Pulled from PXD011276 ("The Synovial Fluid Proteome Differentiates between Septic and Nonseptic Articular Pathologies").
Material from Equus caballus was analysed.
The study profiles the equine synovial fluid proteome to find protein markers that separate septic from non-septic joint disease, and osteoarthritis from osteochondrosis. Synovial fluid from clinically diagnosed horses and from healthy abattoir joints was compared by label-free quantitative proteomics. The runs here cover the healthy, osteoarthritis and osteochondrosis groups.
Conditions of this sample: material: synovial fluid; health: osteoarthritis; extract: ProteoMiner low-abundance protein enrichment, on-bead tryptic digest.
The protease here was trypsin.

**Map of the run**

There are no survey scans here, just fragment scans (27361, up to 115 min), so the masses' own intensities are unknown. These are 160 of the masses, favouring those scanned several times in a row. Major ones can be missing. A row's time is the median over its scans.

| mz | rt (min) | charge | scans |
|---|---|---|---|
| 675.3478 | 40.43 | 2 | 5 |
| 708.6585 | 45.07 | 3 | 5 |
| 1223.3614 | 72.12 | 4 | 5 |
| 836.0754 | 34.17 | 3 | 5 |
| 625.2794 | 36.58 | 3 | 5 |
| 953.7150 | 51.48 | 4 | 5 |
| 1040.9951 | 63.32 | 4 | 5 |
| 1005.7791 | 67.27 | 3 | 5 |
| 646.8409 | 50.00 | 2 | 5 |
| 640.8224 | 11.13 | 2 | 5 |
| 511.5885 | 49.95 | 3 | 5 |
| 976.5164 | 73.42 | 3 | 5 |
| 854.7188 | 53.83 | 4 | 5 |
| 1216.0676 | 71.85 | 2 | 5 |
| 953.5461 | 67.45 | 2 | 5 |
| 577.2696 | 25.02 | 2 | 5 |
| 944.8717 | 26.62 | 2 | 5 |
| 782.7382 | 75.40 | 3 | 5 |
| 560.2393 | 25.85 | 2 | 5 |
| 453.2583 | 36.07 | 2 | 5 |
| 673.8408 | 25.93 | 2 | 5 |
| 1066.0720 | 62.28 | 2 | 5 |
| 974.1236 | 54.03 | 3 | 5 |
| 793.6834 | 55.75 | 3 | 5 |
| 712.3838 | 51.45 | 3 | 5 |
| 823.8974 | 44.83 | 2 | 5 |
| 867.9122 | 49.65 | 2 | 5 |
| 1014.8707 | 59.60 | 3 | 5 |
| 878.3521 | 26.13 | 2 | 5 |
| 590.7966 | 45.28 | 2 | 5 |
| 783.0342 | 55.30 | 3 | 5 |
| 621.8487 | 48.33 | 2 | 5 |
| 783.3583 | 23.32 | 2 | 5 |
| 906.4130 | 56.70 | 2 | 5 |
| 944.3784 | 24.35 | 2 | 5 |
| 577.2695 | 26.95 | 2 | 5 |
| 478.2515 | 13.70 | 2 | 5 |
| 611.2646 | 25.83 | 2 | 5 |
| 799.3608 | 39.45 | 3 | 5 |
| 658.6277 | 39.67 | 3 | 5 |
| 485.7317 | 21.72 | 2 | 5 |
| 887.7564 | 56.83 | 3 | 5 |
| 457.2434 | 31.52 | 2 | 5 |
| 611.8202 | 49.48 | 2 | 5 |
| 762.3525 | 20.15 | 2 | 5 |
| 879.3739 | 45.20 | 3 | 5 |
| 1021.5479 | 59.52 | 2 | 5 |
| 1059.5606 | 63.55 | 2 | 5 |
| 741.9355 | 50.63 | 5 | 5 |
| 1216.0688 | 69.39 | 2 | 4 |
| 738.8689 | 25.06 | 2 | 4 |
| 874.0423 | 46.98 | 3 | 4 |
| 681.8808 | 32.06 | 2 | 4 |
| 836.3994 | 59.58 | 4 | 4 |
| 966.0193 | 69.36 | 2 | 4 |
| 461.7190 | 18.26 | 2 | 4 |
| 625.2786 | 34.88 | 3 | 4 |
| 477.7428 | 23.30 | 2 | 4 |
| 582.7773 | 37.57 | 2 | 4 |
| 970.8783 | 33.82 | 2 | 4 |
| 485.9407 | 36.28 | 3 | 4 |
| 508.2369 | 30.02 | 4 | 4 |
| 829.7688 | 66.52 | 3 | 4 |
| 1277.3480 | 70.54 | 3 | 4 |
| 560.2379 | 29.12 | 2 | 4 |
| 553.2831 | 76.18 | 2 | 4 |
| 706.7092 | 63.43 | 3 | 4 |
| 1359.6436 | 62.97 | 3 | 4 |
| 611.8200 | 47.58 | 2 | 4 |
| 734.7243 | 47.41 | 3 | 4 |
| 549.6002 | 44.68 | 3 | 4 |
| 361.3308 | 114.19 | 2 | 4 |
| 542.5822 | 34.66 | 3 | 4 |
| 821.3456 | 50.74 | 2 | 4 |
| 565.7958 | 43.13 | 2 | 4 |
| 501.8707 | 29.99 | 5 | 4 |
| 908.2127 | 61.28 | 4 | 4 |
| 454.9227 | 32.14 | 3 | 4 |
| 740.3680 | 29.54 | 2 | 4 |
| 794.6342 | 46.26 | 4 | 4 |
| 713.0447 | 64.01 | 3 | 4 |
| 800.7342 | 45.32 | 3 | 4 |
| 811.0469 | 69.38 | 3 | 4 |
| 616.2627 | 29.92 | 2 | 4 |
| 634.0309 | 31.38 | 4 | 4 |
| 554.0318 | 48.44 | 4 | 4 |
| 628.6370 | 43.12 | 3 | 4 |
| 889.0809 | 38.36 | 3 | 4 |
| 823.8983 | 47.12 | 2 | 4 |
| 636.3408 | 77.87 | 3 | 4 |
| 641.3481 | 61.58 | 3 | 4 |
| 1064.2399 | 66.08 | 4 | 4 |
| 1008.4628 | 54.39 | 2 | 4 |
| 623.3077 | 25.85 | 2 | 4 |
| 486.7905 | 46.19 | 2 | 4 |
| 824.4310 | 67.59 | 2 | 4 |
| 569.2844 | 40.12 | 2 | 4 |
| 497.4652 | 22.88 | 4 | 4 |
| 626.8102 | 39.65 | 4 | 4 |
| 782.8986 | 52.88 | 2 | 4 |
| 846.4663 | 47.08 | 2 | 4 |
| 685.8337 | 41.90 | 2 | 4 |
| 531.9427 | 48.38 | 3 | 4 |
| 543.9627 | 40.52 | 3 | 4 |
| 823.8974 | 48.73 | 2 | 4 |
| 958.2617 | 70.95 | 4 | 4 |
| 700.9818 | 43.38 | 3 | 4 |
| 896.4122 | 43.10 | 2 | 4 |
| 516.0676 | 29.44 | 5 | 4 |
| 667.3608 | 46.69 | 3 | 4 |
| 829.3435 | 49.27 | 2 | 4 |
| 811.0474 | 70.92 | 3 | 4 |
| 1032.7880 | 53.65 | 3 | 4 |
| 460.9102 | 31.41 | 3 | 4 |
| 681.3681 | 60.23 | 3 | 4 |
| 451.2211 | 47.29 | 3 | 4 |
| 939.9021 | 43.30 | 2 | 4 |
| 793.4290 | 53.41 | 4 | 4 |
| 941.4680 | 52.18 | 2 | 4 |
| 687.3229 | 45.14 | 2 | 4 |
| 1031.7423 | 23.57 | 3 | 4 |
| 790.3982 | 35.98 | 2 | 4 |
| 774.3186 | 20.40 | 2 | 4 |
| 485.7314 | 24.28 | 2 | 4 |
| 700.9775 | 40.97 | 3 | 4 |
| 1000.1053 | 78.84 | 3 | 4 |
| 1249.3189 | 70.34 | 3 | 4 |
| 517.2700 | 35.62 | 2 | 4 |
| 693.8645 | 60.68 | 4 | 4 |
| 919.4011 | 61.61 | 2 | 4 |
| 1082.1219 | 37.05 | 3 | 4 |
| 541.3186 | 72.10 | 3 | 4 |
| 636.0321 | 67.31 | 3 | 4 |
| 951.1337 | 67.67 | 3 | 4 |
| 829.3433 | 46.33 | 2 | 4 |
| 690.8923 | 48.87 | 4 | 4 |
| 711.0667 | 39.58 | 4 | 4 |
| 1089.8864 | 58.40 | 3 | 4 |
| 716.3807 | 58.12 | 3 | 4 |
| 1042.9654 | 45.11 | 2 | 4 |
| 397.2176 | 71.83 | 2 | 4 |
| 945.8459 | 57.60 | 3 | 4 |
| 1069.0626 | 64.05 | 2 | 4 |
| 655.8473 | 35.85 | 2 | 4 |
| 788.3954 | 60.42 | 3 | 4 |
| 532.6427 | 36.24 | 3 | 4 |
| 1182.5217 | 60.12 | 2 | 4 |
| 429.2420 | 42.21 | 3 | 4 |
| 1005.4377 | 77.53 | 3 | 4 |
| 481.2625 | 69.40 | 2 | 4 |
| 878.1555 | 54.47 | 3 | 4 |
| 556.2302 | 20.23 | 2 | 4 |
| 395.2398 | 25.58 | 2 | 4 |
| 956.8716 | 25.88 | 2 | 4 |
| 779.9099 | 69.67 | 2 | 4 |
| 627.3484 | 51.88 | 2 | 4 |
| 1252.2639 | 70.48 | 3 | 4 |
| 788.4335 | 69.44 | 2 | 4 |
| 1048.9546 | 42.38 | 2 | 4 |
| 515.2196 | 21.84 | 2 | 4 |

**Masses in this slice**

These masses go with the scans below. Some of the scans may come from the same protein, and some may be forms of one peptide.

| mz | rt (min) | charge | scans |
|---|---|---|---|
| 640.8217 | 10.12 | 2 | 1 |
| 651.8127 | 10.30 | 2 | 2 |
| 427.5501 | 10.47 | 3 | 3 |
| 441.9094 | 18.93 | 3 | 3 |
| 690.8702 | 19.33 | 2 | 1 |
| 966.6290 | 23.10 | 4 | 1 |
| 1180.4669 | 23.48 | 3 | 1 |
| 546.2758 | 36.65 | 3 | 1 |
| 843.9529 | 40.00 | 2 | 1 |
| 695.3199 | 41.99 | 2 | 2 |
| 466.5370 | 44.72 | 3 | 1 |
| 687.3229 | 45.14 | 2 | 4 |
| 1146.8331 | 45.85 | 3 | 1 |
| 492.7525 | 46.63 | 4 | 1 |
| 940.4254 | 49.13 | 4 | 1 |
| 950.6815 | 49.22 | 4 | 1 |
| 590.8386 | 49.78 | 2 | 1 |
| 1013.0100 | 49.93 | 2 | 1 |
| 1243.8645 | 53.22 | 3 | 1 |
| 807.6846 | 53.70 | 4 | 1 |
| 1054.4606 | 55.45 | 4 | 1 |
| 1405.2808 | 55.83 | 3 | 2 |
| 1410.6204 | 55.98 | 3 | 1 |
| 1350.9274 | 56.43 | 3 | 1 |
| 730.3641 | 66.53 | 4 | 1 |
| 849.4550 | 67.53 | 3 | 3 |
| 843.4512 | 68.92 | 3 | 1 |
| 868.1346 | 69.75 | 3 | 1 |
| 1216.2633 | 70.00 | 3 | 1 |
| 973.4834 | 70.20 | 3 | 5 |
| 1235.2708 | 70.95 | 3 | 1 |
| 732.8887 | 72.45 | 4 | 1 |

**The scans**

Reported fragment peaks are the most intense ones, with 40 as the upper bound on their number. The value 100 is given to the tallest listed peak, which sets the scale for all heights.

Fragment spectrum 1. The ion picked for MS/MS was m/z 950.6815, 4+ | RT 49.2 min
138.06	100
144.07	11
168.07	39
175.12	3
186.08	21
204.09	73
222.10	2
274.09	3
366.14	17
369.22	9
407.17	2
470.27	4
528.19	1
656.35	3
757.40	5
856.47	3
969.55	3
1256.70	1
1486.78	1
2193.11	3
Annotation: none made
First choice: unassigned

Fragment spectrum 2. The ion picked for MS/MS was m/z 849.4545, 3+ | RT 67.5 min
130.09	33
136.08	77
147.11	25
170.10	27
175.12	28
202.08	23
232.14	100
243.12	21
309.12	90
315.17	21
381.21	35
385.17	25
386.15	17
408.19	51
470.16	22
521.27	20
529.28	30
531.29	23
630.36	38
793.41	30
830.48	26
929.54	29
Annotation: {"136.08": "imm Y", "175.12": "y1", "202.08": "b2", "232.14": "y2", "315.17": "b3", "385.17": "int PGTE", "531.29": "y5", "830.48": "y8", "929.54": "y9"}
First choice: NSITLTNLNPGTEYVVSIVALN(deam)GR
Conf.: probable, 90%
Next best: none
Protein: Fibronectin (FN1, Q28377)

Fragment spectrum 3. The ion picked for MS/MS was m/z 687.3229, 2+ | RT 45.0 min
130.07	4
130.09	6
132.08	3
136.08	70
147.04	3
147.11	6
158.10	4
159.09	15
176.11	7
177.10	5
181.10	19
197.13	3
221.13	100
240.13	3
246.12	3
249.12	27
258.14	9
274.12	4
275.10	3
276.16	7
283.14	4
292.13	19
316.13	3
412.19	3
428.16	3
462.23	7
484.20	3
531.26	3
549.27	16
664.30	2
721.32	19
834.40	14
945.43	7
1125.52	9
Annotation: {"130.09": "y1-17", "136.08": "imm Y", "147.11": "y1", "159.09": "imm W", "221.13": "a2", "246.12": "int SW-28", "249.12": "b2", "258.14": "y2-18", "274.12": "int SW", "276.16": "y2", "292.13": "int YQ", "316.13": "int WE", "412.19": "b3", "462.23": "y3", "531.26": "y4-18", "549.27": "y4", "664.30": "y5", "721.32": "y6", "834.40": "y7", "945.43": "y8-17", "1125.52": "y9"}
First choice: TFYQIGDSWEK
Conf.: secure, 99%
Next best: none
Protein: Fibronectin (FN1, Q28377)

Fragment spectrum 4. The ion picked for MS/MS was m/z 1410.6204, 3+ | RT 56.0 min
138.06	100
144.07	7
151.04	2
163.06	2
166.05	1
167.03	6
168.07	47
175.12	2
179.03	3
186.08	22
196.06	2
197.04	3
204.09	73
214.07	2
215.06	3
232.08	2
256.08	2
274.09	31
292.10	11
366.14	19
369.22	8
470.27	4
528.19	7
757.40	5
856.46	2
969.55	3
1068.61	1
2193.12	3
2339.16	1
Annotation: {"138.06": "oxonium HexNAc fragment", "144.07": "oxonium HexNAc fragment", "168.07": "oxonium HexNAc-2H2O", "175.12": "y1", "186.08": "oxonium HexNAc-H2O", "204.09": "oxonium HexNAc", "366.14": "oxonium HexHexNAc", "369.22": "y3", "470.27": "y4", "528.19": "oxonium Hex2HexNAc", "757.40": "y6", "856.46": "y7", "969.55": "y8", "1068.61": "y9", "2193.12": "Y1", "2339.16": "Y1+Fuc"}
First choice: FINETESTVIVTWTPPR, glycosylated (about 2239 Da of glycan, composition uncertain), taking the precursor as the M+1 isotope peak
Conf.: probable, 90%
Next best: none
Protein: Fibronectin (FN1, Q28377)

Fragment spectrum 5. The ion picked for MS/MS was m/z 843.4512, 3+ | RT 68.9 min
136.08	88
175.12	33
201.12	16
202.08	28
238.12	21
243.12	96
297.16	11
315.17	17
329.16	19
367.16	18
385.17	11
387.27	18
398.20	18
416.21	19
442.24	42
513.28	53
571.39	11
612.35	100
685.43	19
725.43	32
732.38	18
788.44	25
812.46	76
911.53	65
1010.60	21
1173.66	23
Compared with scan 2, this peptide measures about 18.01 Da lighter. Shared peaks include that scan's b2, b3 and y1. Shifted by that mass: that scan's y5 to 513.28, y8 to 812.46, y9 to 911.53.
Annotation: {"136.08": "imm Y", "175.12": "y1", "201.12": "int SI", "202.08": "b2", "297.16": "b3-18", "315.17": "b3", "329.16": "y3", "385.17": "int PGTE", "398.20": "b4-18", "416.21": "b4", "442.24": "y4", "513.28": "y5", "612.35": "y6", "725.43": "y7", "812.46": "y8", "911.53": "y9", "1010.60": "y10", "1173.66": "y11"}
First choice: NSITLTNLNPGTEYVVSIVALN(-nh3)GR
Conf.: favoured, 70%
Next best: none
Protein: Fibronectin (FN1, Q28377), if the peptide is right

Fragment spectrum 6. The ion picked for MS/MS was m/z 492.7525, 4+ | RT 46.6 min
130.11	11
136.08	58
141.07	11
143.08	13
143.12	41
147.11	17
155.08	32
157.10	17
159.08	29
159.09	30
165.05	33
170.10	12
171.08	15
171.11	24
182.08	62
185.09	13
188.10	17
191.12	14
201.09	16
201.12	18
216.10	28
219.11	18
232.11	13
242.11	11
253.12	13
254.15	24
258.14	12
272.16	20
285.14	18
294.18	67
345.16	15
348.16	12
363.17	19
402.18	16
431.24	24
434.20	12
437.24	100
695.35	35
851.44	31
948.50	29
Annotation: {"136.08": "imm Y", "147.11": "y1", "188.10": "a2", "216.10": "b2", "242.11": "int SPG", "254.15": "int PGV", "258.14": "int VTG", "272.16": "int TGL", "294.18": "y2", "345.16": "b3-18", "348.16": "int FAE", "363.17": "b3", "402.18": "int TYH", "431.24": "y3", "434.20": "b4", "695.35": "y5", "851.44": "y7", "948.50": "y8"}
First choice: NTFAEVTGLSPGVTYHFK
Conf.: secure, 99%
Next best: none
Protein: Fibronectin (FN1, Q28377)

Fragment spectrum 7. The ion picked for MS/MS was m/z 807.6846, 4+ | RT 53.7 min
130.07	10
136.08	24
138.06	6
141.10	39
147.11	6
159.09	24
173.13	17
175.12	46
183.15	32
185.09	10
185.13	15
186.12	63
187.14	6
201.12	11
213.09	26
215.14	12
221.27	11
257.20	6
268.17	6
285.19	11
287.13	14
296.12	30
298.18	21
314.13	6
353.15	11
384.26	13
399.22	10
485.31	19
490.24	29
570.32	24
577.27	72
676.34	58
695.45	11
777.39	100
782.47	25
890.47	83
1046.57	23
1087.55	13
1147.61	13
Annotation: {"159.09": "imm W", "173.13": "int VT-28", "175.12": "y1", "185.09": "int SP", "186.12": "b1", "187.14": "int LT-28", "201.12": "int VT", "213.09": "int PD", "215.14": "int LT", "257.20": "a2", "268.17": "b2-17", "285.19": "b2", "287.13": "y2-17", "296.12": "int PDT-18", "298.18": "int VTP", "314.13": "int PDT", "384.26": "b3", "399.22": "int TPLS", "485.31": "b4", "490.24": "y3", "577.27": "y4", "676.34": "y5", "695.45": "b6", "777.39": "y6", "782.47": "b7", "890.47": "y7", "1046.57": "y9", "1147.61": "y10"}
First choice: (cam)-KVVTPLSPPTNLHLEANPDTGVLTVSWER
Conf.: probable, 85%
Next best: none
Protein: Fibronectin (FN1, Q28377)

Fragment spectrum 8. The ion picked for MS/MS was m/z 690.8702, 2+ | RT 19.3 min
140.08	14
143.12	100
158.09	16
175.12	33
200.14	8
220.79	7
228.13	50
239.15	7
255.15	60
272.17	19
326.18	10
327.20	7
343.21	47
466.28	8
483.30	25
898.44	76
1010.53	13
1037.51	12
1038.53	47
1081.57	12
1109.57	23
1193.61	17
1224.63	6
Annotation: {"143.12": "a1", "158.09": "y1-17", "175.12": "y1", "200.14": "a2", "228.13": "b2", "255.15": "y2-17", "272.17": "y2", "326.18": "y3-17", "327.20": "b3", "343.21": "y3", "466.28": "b4-17", "483.30": "b4", "898.44": "y9", "1010.53": "a10", "1037.51": "y10-17", "1038.53": "b10", "1081.57": "a11", "1109.57": "b11", "1193.61": "y12-17"}
First choice: (cam)-LGVRPSQGGEAPR
Conf.: favoured, 75%
Next best: none
Protein: Fibronectin (FN1, Q28377), if the peptide is right

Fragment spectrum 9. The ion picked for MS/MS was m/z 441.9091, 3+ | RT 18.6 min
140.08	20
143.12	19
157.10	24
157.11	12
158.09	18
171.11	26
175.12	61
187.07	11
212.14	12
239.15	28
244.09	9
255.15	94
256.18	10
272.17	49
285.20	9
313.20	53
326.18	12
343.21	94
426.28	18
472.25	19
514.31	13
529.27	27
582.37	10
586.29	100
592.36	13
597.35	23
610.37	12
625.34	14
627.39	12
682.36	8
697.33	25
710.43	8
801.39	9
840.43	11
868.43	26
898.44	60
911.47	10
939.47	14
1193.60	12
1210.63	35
Annotation: {"143.12": "a2", "157.10": "int GV", "157.11": "y1-18", "158.09": "y1-17", "171.11": "b2", "175.12": "y1", "187.07": "int GE", "244.09": "int GGE", "255.15": "y2-17", "256.18": "int VR", "272.17": "y2", "313.20": "int GVR", "326.18": "y3-17", "343.21": "y3", "426.28": "b4", "472.25": "y4", "529.27": "y5", "582.37": "a6", "586.29": "y6", "592.36": "b6-18", "610.37": "b6", "697.33": "y7-17", "801.39": "y8", "898.44": "y9", "1193.60": "y12-17", "1210.63": "y12"}
First choice: LGVRPSQGGEAPR
Conf.: secure, 99%
Next best: none
Protein: Fibronectin (FN1, Q28377)

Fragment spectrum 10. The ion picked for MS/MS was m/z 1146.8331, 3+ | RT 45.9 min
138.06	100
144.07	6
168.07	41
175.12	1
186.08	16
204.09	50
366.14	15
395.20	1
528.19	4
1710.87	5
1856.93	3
Annotation: none made
First choice: no confident match

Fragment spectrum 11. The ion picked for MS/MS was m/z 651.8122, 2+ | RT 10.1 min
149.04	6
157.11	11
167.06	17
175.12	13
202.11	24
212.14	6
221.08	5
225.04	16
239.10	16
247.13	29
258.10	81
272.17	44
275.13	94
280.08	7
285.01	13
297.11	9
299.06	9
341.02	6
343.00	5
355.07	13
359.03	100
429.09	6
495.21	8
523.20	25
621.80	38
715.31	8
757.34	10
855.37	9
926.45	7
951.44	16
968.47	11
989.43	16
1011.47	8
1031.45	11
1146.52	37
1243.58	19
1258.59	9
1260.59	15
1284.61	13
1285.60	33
Annotation: {"157.11": "y1-18", "175.12": "y1", "247.13": "a2", "272.17": "y2", "275.13": "b2", "495.21": "a4", "523.20": "b4", "1011.47": "y9-17", "1031.45": "b9"}
First choice: HHPEHTGGRPR and a sodium ion in place of a proton (+21.982 Da), position not fixed by the fragments
Conf.: uncertain, 40%
Next best: none
Protein: Fibronectin (FN1, Q28377), if the peptide is right

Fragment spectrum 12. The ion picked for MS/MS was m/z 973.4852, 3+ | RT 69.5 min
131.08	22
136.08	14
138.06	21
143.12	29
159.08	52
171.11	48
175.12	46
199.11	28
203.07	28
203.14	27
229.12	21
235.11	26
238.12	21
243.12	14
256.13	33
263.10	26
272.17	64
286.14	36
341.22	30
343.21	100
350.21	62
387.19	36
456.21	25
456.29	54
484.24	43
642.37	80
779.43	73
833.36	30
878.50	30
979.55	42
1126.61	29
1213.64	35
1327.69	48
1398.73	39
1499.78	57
Annotation: {"131.08": "a2", "143.12": "int GL-28", "159.08": "b2", "171.11": "int GL", "175.12": "y1", "199.11": "int PT", "203.07": "int DS", "229.12": "int LD", "235.11": "int FS", "238.12": "int PTG-18", "256.13": "int PTG", "263.10": "int DF", "272.17": "y2", "286.14": "int GLD", "343.21": "y3", "387.19": "b4", "456.21": "b5-18", "456.29": "y4", "484.24": "int PTGID", "642.37": "y5", "779.43": "y6", "878.50": "y7", "979.55": "y8", "1126.61": "y9", "1213.64": "y10", "1327.69": "y11", "1398.73": "y12", "1499.78": "y13"}
First choice: TGLDSPTGIDFSDITANSFTVHWIAPR
Conf.: secure, 99%
Next best: none
Protein: Fibronectin (FN1, Q28377)

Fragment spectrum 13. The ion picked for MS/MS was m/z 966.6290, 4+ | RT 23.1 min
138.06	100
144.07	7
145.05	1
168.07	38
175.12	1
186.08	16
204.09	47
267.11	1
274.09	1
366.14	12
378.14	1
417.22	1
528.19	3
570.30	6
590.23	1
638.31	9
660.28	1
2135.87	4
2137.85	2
Annotation: none made
First choice: unidentified

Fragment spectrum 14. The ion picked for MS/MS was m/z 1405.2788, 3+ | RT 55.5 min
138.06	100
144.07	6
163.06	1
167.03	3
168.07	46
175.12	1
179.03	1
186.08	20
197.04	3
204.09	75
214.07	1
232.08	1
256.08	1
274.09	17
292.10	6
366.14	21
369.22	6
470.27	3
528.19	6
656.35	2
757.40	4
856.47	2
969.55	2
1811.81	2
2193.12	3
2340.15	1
Annotation: none made
First choice: no peptide assigned

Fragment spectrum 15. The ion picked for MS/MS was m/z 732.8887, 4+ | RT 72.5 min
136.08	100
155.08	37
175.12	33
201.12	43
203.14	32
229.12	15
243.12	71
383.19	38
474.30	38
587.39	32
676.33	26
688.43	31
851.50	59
Annotation: {"136.08": "imm Y", "155.08": "int PG", "175.12": "y1", "201.12": "a2", "229.12": "b2", "383.19": "int PGVE", "474.30": "y4", "587.39": "y5", "688.43": "y6", "851.50": "y7"}
First choice: EVTSDSGSIVVSGLTPGVEYVYTISVLR picked at isotope +1
Conf.: uncertain, 60%
Next best: none
Protein: Fibronectin (FN1, Q28377), if the peptide is right

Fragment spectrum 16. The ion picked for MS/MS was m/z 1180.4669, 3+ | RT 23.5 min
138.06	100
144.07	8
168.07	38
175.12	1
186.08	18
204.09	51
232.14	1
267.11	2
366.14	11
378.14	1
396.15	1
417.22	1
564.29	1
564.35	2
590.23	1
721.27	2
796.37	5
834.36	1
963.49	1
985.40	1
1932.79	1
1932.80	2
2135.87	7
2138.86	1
Annotation: {"138.06": "oxonium HexNAc fragment", "144.07": "oxonium HexNAc fragment", "168.07": "oxonium HexNAc-2H2O", "175.12": "y1", "186.08": "oxonium HexNAc-H2O", "204.09": "oxonium HexNAc", "232.14": "y2", "267.11": "b2", "366.14": "oxonium HexHexNAc", "378.14": "b3-18", "396.15": "b3", "417.22": "y4", "564.29": "y5", "590.23": "b5", "721.27": "b6", "834.36": "b7", "985.40": "y8", "1932.79": "Y0", "2135.87": "Y1"}
First choice: HEEGHMLNC(cam)TC(cam)FGQGR plus an N-glycan near 1607 Da; its composition is open
Conf.: probable, 90%
Next best: none
Protein: Fibronectin (FN1, Q28377)

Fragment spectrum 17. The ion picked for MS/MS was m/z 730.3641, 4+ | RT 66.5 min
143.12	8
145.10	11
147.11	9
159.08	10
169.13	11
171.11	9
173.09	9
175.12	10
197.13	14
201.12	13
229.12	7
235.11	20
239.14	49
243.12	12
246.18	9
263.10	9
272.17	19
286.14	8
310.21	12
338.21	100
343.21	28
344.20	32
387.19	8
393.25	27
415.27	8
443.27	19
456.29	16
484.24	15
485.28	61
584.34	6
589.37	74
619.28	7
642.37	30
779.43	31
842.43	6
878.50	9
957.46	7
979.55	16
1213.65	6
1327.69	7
The same neutral mass as scan 12, in a different charge state, but 3 min earlier. Recurring here: that scan's y3, y4, y5, y6, y7, y8, y10 and y11.
Annotation: {"159.08": "b2", "175.12": "y1", "272.17": "y2", "286.14": "int GLD", "343.21": "y3", "387.19": "b4", "456.29": "y4", "484.24": "int PTGID", "642.37": "y5", "779.43": "y6", "842.43": "b9", "878.50": "y7", "957.46": "b10", "979.55": "y8", "1213.65": "y10", "1327.69": "y11"}
First choice: TGLDSPTGIDFSDITANSFTVHWIAPR
Conf.: secure, 99%
Next best: none
Protein: Fibronectin (FN1, Q28377)

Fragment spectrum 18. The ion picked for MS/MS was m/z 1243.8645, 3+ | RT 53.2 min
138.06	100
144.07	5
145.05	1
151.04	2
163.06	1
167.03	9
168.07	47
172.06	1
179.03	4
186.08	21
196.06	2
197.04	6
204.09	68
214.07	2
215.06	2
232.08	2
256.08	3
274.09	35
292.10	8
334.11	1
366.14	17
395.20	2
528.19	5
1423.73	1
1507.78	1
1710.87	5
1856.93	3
Annotation: none made
First choice: unidentified

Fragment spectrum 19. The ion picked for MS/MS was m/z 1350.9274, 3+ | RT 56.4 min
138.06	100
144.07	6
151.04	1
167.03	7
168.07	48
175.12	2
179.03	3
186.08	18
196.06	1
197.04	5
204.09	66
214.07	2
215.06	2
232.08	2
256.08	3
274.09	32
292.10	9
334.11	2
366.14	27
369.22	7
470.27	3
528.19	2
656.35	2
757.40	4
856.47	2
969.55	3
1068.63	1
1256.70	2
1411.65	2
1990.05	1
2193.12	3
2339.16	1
Annotation: {"138.06": "oxonium HexNAc fragment", "144.07": "oxonium HexNAc fragment", "168.07": "oxonium HexNAc-2H2O", "175.12": "y1", "186.08": "oxonium HexNAc-H2O", "204.09": "oxonium HexNAc", "274.09": "oxonium NeuAc-H2O", "292.10": "oxonium NeuAc", "366.14": "oxonium HexHexNAc", "369.22": "y3", "470.27": "y4", "528.19": "oxonium Hex2HexNAc", "656.35": "y5", "757.40": "y6", "856.47": "y7", "969.55": "y8", "1068.63": "y9", "1256.70": "y11", "1990.05": "Y0", "2193.12": "Y1", "2339.16": "Y1+Fuc"}
First choice: FIN(HexNAc4Hex5Fuc1NeuAc1)ETESTVIVTWTPPR picked at isotope +1
Conf.: probable, 90%
Next best: none
Protein: Fibronectin (FN1, Q28377)

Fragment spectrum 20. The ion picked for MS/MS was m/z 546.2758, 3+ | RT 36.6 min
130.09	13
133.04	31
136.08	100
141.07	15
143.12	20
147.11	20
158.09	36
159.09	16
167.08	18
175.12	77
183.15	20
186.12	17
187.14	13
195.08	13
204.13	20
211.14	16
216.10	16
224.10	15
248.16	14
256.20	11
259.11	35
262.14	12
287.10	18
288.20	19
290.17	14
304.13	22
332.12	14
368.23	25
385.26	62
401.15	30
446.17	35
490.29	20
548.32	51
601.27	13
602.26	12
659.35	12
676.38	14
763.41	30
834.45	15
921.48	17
Annotation: {"136.08": "imm Y", "158.09": "a1", "175.12": "y1", "183.15": "int PL-28", "211.14": "int PL", "216.10": "int SQ", "288.20": "y2", "332.12": "b2-17", "368.23": "y3-17", "385.26": "y3", "446.17": "b3-17", "548.32": "y4", "601.27": "b5-18", "602.26": "b5-17", "659.35": "y5-17", "676.38": "y5", "763.41": "y6", "834.45": "y7", "921.48": "y8"}
First choice: (cam)-QYNVGPSASQYPLR
Conf.: uncertain, 55%
Next best: none
Protein: Fibronectin (FN1, Q28377), if the peptide is right

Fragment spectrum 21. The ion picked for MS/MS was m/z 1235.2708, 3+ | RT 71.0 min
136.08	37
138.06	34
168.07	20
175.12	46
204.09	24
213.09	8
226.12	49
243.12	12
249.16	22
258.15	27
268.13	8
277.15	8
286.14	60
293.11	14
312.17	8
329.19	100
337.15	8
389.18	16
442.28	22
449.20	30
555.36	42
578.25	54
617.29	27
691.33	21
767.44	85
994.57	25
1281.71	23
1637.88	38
Annotation: {"136.08": "imm Y", "175.12": "y1", "213.09": "int PD", "226.12": "int PQ", "249.16": "int YL-28", "258.15": "a2", "268.13": "b2-18", "277.15": "int YL", "286.14": "b2", "293.11": "int EY", "312.17": "y3-17", "329.19": "y3", "389.18": "int PQY", "442.28": "y4", "449.20": "b3", "555.36": "y5", "578.25": "b4", "617.29": "int PQYLD", "691.33": "b5", "767.44": "y7", "994.57": "y9", "1281.71": "y12", "1637.88": "y16"}
First choice: (cam)-VEYELSEEGDEPQYLDLPSTATSVNIPDLLPGR
Conf.: uncertain, 40%
Next best: none
Protein: Fibronectin (FN1, Q28377), if the peptide is right

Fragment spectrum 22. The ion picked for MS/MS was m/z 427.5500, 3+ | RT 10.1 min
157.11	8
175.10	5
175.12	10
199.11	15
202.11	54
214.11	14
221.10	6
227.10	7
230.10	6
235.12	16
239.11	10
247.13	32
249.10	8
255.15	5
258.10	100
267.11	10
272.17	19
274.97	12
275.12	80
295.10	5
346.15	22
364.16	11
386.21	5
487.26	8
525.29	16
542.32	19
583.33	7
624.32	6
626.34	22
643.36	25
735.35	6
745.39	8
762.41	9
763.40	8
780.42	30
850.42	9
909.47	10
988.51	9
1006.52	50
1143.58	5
Annotation: {"157.11": "y1-18", "175.12": "y1", "199.11": "int PE-28", "221.10": "int HT-18", "227.10": "int PE", "235.12": "int HP", "239.11": "int HT", "247.13": "a2", "249.10": "int EH-18", "255.15": "y2-17", "267.11": "int EH", "272.17": "y2", "275.12": "b2", "346.15": "int HPE-18", "364.16": "int HPE", "525.29": "y5-17", "542.32": "y5", "626.34": "y6-17", "643.36": "y6", "762.41": "y7-18", "763.40": "y7-17", "780.42": "y7", "909.47": "y8", "988.51": "y9-18", "1006.52": "y9", "1143.58": "y10"}
First choice: HHPEHTGGRPR
Conf.: secure, 99%
Next best: none
Protein: Fibronectin (FN1, Q28377)

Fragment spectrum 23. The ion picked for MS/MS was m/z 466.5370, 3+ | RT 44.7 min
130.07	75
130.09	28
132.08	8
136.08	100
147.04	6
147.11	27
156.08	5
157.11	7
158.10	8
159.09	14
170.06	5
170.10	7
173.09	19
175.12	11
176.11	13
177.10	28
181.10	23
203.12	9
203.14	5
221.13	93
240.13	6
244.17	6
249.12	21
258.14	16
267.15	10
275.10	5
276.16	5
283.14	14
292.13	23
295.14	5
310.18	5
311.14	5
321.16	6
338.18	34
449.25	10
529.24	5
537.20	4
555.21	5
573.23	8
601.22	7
Annotation: {"130.09": "y1-17", "136.08": "imm Y", "147.11": "y1", "159.09": "imm W", "221.13": "a2", "249.12": "b2", "283.14": "int FY-28", "292.13": "int YQ", "311.14": "int FY", "555.21": "y4-18", "573.23": "y4"}
First choice: TFYQIGDSWEK with an aluminium ion in place of three protons (+23.958 Da) (unlocalised)
Conf.: outside chance, 30%
Next best: none
Protein: Fibronectin (FN1, Q28377), if the peptide is right

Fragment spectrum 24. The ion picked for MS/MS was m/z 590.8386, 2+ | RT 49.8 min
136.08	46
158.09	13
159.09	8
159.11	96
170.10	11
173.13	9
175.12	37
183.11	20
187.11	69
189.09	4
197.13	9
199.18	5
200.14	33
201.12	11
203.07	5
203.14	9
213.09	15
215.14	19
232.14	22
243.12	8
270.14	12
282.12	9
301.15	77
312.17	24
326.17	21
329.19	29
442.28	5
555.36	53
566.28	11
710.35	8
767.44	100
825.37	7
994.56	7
Annotation: {"158.09": "y1-17", "159.11": "a2", "175.12": "y1", "187.11": "b2", "213.09": "int PD", "232.14": "y2", "301.15": "b3", "312.17": "y3-17", "326.17": "int IPD", "329.19": "y3", "442.28": "y4", "555.36": "y5", "767.44": "y7", "994.56": "y9"}
First choice: SVNIPDLLPGR
Conf.: secure, 99%
Next best: none
Protein: Fibronectin (FN1, Q28377)

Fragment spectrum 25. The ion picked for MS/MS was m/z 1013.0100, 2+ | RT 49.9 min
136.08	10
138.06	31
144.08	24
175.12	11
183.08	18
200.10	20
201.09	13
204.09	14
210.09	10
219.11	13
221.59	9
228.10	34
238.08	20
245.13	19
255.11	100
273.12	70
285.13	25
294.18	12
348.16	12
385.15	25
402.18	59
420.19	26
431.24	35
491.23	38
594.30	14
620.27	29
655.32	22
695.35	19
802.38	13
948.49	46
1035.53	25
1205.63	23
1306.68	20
Relative to scan 6, the neutral mass is about 57.02 Da heavier. The peaks in common include that scan's y2, y3, y5 and y8. Shifted by that mass: that scan's b2 to 273.12, b3 to 420.19, b4 to 491.23.
Annotation: {"136.08": "imm Y", "144.08": "a1", "183.08": "int AE-18", "201.09": "int AE", "219.11": "int FA", "245.13": "a2", "255.11": "b2-18", "273.12": "b2", "285.13": "int HF", "294.18": "y2", "348.16": "int FAE", "402.18": "b3-18", "420.19": "b3", "431.24": "y3", "491.23": "b4", "594.30": "y4", "620.27": "b5", "655.32": "int PGVTYH", "695.35": "y5", "948.49": "y8", "1035.53": "y9", "1205.63": "y11", "1306.68": "y12"}
First choice: (cam)-NTFAEVTGLSPGVTYHFK
Conf.: favoured, 75%
Next best: none
Protein: Fibronectin (FN1, Q28377), if the peptide is right

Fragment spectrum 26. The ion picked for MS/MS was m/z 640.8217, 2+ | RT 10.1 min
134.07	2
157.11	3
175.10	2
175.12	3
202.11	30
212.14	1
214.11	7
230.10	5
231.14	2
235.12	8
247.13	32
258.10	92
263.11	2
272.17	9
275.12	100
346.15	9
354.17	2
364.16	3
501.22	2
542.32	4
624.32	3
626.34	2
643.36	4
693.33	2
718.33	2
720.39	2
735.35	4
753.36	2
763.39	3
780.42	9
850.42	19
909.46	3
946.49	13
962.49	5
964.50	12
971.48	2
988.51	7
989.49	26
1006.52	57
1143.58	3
The same neutral mass as scan 22, at another charge and at about the same time. The peaks in common include scan 22's y1, y2, y5, y6, y7, y8, y9 and y10.
Annotation: {"157.11": "y1-18", "175.12": "y1", "235.12": "int HP", "247.13": "a2", "272.17": "y2", "275.12": "b2", "346.15": "int HPE-18", "354.17": "b3-18", "364.16": "int HPE", "501.22": "b4", "542.32": "y5", "626.34": "y6-17", "643.36": "y6", "763.39": "y7-17", "780.42": "y7", "909.46": "y8", "988.51": "y9-18", "989.49": "y9-17", "1006.52": "y9", "1143.58": "y10"}
First choice: HHPEHTGGRPR
Conf.: secure, 99%
Next best: none
Protein: Fibronectin (FN1, Q28377)

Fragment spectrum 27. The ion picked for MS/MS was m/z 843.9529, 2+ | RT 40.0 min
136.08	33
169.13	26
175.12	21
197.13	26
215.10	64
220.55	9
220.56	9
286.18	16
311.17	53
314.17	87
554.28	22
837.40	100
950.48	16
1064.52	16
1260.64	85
Annotation: {"169.13": "int PV-28", "175.12": "y1", "197.13": "int PV", "215.10": "b2", "286.18": "a3", "311.17": "int PVN", "314.17": "b3", "554.28": "y4", "837.40": "y7", "950.48": "y8", "1064.52": "y9", "1260.64": "y11"}
First choice: VDVLPVNLPGEH(cam)GQR
Conf.: favoured, 70%
Next best: none
Protein: Fibronectin (FN1, Q28377), if the peptide is right

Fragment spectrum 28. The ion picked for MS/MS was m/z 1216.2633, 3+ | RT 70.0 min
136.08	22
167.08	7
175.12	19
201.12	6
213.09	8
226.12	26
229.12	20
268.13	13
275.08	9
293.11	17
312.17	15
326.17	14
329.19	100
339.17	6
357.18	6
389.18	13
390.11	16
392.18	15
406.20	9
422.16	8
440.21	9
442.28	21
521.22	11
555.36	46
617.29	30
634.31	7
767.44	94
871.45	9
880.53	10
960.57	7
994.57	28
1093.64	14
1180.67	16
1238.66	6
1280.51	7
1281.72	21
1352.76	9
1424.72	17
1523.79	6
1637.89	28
Relative to scan 24, this peptide measures about 2466.11 Da heavier. Shared peaks include that scan's y1, y3, y4, y5, y7 and y9.
Annotation: {"136.08": "imm Y", "175.12": "y1", "201.12": "a2", "213.09": "int PD", "226.12": "int PQ", "229.12": "b2", "293.11": "int EY", "312.17": "y3-17", "326.17": "int DLP", "329.19": "y3", "357.18": "int PSTA", "389.18": "int PQY", "392.18": "b3", "406.20": "int YEL", "422.16": "int EYE", "440.21": "int NIPD", "442.28": "y4", "521.22": "b4", "555.36": "y5", "617.29": "int PQYLD", "634.31": "b5", "767.44": "y7", "880.53": "y8", "994.57": "y9", "1093.64": "y10", "1180.67": "y11", "1280.51": "b11", "1281.72": "y12", "1352.76": "y13", "1637.89": "y16"}
First choice: VEYELSEEGDEPQYLDLPSTATSVNIPDLLPGR
Conf.: secure, 99%
Next best: none
Protein: Fibronectin (FN1, Q28377)
Likely co-fragmented peptide: NC(cam)DLFEEVGEYDFQNALIVR, 2+, precursor 1216.07. Ions: b2 275.08, b3 390.11, y8 960.57, y10 1238.66, y12 1424.72, y13 1523.79

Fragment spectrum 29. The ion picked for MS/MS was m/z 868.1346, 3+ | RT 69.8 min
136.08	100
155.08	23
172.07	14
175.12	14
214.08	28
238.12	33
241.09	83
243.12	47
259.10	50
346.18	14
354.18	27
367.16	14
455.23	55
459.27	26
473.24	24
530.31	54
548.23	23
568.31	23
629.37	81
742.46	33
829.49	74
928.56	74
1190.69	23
Annotation: {"136.08": "imm Y", "155.08": "int PG", "172.07": "b1", "175.12": "y1", "241.09": "b2-18", "259.10": "b2", "346.18": "y3", "354.18": "b3-18", "455.23": "b4-18", "459.27": "y4", "473.24": "b4", "530.31": "y5", "548.23": "int PGTEY", "568.31": "b5-18", "629.37": "y6", "742.46": "y7", "829.49": "y8", "928.56": "y9", "1190.69": "y11"}
First choice: (cam)-NSITLTNLNPGTEYVVSIVALNGR
Conf.: probable, 90%
Next best: none
Protein: Fibronectin (FN1, Q28377)

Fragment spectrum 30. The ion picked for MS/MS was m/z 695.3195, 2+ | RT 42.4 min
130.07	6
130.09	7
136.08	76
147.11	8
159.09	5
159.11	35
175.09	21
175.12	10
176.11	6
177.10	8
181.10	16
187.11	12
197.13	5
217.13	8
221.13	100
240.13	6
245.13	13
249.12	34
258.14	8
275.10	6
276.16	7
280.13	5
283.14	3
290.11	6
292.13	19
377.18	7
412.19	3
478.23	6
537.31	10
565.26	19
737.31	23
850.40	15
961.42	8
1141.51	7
Against scan 3, this peptide measures about 15.99 Da heavier. The peaks in common include that scan's b2, b3, y1 and y2. Moved by the same mass: scan 3's y3 to 478.23, y4 to 565.26, y6 to 737.31, y7 to 850.40, y9 to 1141.51.
Annotation: {"130.09": "y1-17", "136.08": "imm Y", "147.11": "y1", "159.09": "imm W", "221.13": "a2", "249.12": "b2", "258.14": "y2-18", "276.16": "y2", "290.11": "int SW(ox)", "292.13": "int YQ", "412.19": "b3", "478.23": "y3", "565.26": "y4", "737.31": "y6", "850.40": "y7", "961.42": "y8-17", "1141.51": "y9"}
First choice: TFYQIGDSW(ox)EK
Conf.: probable, 90%
Next best: none
Protein: Fibronectin (FN1, Q28377)

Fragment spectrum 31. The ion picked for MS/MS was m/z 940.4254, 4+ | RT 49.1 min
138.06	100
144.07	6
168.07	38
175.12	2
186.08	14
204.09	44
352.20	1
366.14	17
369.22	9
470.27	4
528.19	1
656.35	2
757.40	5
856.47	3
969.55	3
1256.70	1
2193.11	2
Annotation: none made
First choice: not identified

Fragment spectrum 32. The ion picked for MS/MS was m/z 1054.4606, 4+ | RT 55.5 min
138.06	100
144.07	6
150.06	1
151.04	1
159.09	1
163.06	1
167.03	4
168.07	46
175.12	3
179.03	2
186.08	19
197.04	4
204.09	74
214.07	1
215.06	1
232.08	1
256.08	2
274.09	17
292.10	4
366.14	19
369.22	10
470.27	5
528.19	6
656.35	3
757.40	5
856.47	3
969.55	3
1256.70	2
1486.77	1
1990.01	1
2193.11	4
Annotation: {"138.06": "oxonium HexNAc fragment", "144.07": "oxonium HexNAc fragment", "159.09": "imm W", "168.07": "oxonium HexNAc-2H2O", "175.12": "y1", "186.08": "oxonium HexNAc-H2O", "204.09": "oxonium HexNAc", "366.14": "oxonium HexHexNAc", "369.22": "y3", "470.27": "y4", "528.19": "oxonium Hex2HexNAc", "656.35": "y5", "757.40": "y6", "856.47": "y7", "969.55": "y8", "1256.70": "y11", "1990.01": "Y0", "2193.11": "Y1"}
First choice: FINETESTVIVTWTPPR, glycosylated (about 2223 Da of glycan, composition uncertain), taking the precursor as the M+2 isotope peak
Conf.: probable, 90%
Next best: none
Protein: Fibronectin (FN1, Q28377)

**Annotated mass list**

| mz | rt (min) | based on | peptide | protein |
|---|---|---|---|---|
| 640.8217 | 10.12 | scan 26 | HHPEHTGGRPR | FN1 |
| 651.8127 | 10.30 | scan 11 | HHPEHTGGRPR, carrying a sodium ion in place of a proton (+21.982 Da) at an undetermined site (only a guess) | FN1, if the peptide is right |
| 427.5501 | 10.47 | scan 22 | HHPEHTGGRPR | FN1 |
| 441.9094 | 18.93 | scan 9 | LGVRPSQGGEAPR | FN1 |
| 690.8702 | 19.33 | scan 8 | (cam)-LGVRPSQGGEAPR (uncertain) | FN1, if the peptide is right |
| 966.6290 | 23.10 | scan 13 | unlabelled | - |
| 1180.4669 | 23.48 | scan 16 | HEEGHMLNC(cam)TC(cam)FGQGR carrying about 1607 Da of N-glycan of unsettled composition | FN1 |
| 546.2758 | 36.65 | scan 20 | (cam)-QYNVGPSASQYPLR (uncertain) | FN1, if the peptide is right |
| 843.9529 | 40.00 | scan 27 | VDVLPVNLPGEH(cam)GQR (uncertain) | FN1, if the peptide is right |
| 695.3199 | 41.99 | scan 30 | TFYQIGDSW(ox)EK | FN1 |
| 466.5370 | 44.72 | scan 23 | TFYQIGDSWEK plus an aluminium ion in place of three protons (+23.958 Da), site not determined (only a guess) | FN1, if the peptide is right |
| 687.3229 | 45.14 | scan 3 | TFYQIGDSWEK | FN1 |
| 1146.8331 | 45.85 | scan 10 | unlabelled | - |
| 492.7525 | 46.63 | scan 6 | NTFAEVTGLSPGVTYHFK | FN1 |
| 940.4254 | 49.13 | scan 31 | unlabelled | - |
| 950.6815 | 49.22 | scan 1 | unlabelled | - |
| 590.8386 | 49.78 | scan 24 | SVNIPDLLPGR | FN1 |
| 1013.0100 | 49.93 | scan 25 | (cam)-NTFAEVTGLSPGVTYHFK (uncertain) | FN1, if the peptide is right |
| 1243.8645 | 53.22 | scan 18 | unlabelled | - |
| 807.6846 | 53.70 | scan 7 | (cam)-KVVTPLSPPTNLHLEANPDTGVLTVSWER | FN1 |
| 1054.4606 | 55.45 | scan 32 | FINETESTVIVTWTPPR carrying about 2223 Da of N-glycan of unsettled composition, taking the precursor as the M+2 isotope peak | FN1 |
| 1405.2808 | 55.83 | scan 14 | unlabelled | - |
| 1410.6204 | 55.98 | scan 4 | FINETESTVIVTWTPPR plus an N-glycan near 2239 Da; its composition is open, taking the precursor as the M+1 isotope peak | FN1 |
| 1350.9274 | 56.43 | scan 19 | FIN(HexNAc4Hex5Fuc1NeuAc1)ETESTVIVTWTPPR picked at isotope +1 | FN1 |
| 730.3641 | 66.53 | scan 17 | TGLDSPTGIDFSDITANSFTVHWIAPR | FN1 |
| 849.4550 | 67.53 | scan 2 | NSITLTNLNPGTEYVVSIVALN(deam)GR | FN1 |
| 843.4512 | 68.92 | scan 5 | NSITLTNLNPGTEYVVSIVALN(-nh3)GR (uncertain) | FN1, if the peptide is right |
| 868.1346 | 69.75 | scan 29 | (cam)-NSITLTNLNPGTEYVVSIVALNGR | FN1 |
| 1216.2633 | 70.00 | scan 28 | VEYELSEEGDEPQYLDLPSTATSVNIPDLLPGR | FN1 |
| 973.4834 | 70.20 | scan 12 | TGLDSPTGIDFSDITANSFTVHWIAPR | FN1 |
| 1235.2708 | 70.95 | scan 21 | (cam)-VEYELSEEGDEPQYLDLPSTATSVNIPDLLPGR (only a guess) | FN1, if the peptide is right |
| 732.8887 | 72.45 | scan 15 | EVTSDSGSIVVSGLTPGVEYVYTISVLR picked at isotope +1 (uncertain) | FN1, if the peptide is right |

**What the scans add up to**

- Scans 2, 3, 4, 6, 7, 9, 12, 16, 17, 19, 22, 24, 26, 28, 29, 30 and 32: 11 peptides of Fibronectin (FN1, Q28377). These scans cover residues 535-550, 568-578, 752-784, 959-976, 1005-1021, 1117-1129, 1169-1197, 1447-1473, 1483-1493 and 1502-1525 of its 2477 residues. Scans 5, 8, 11, 15, 20, 21, 23, 25 and 27 may belong here too.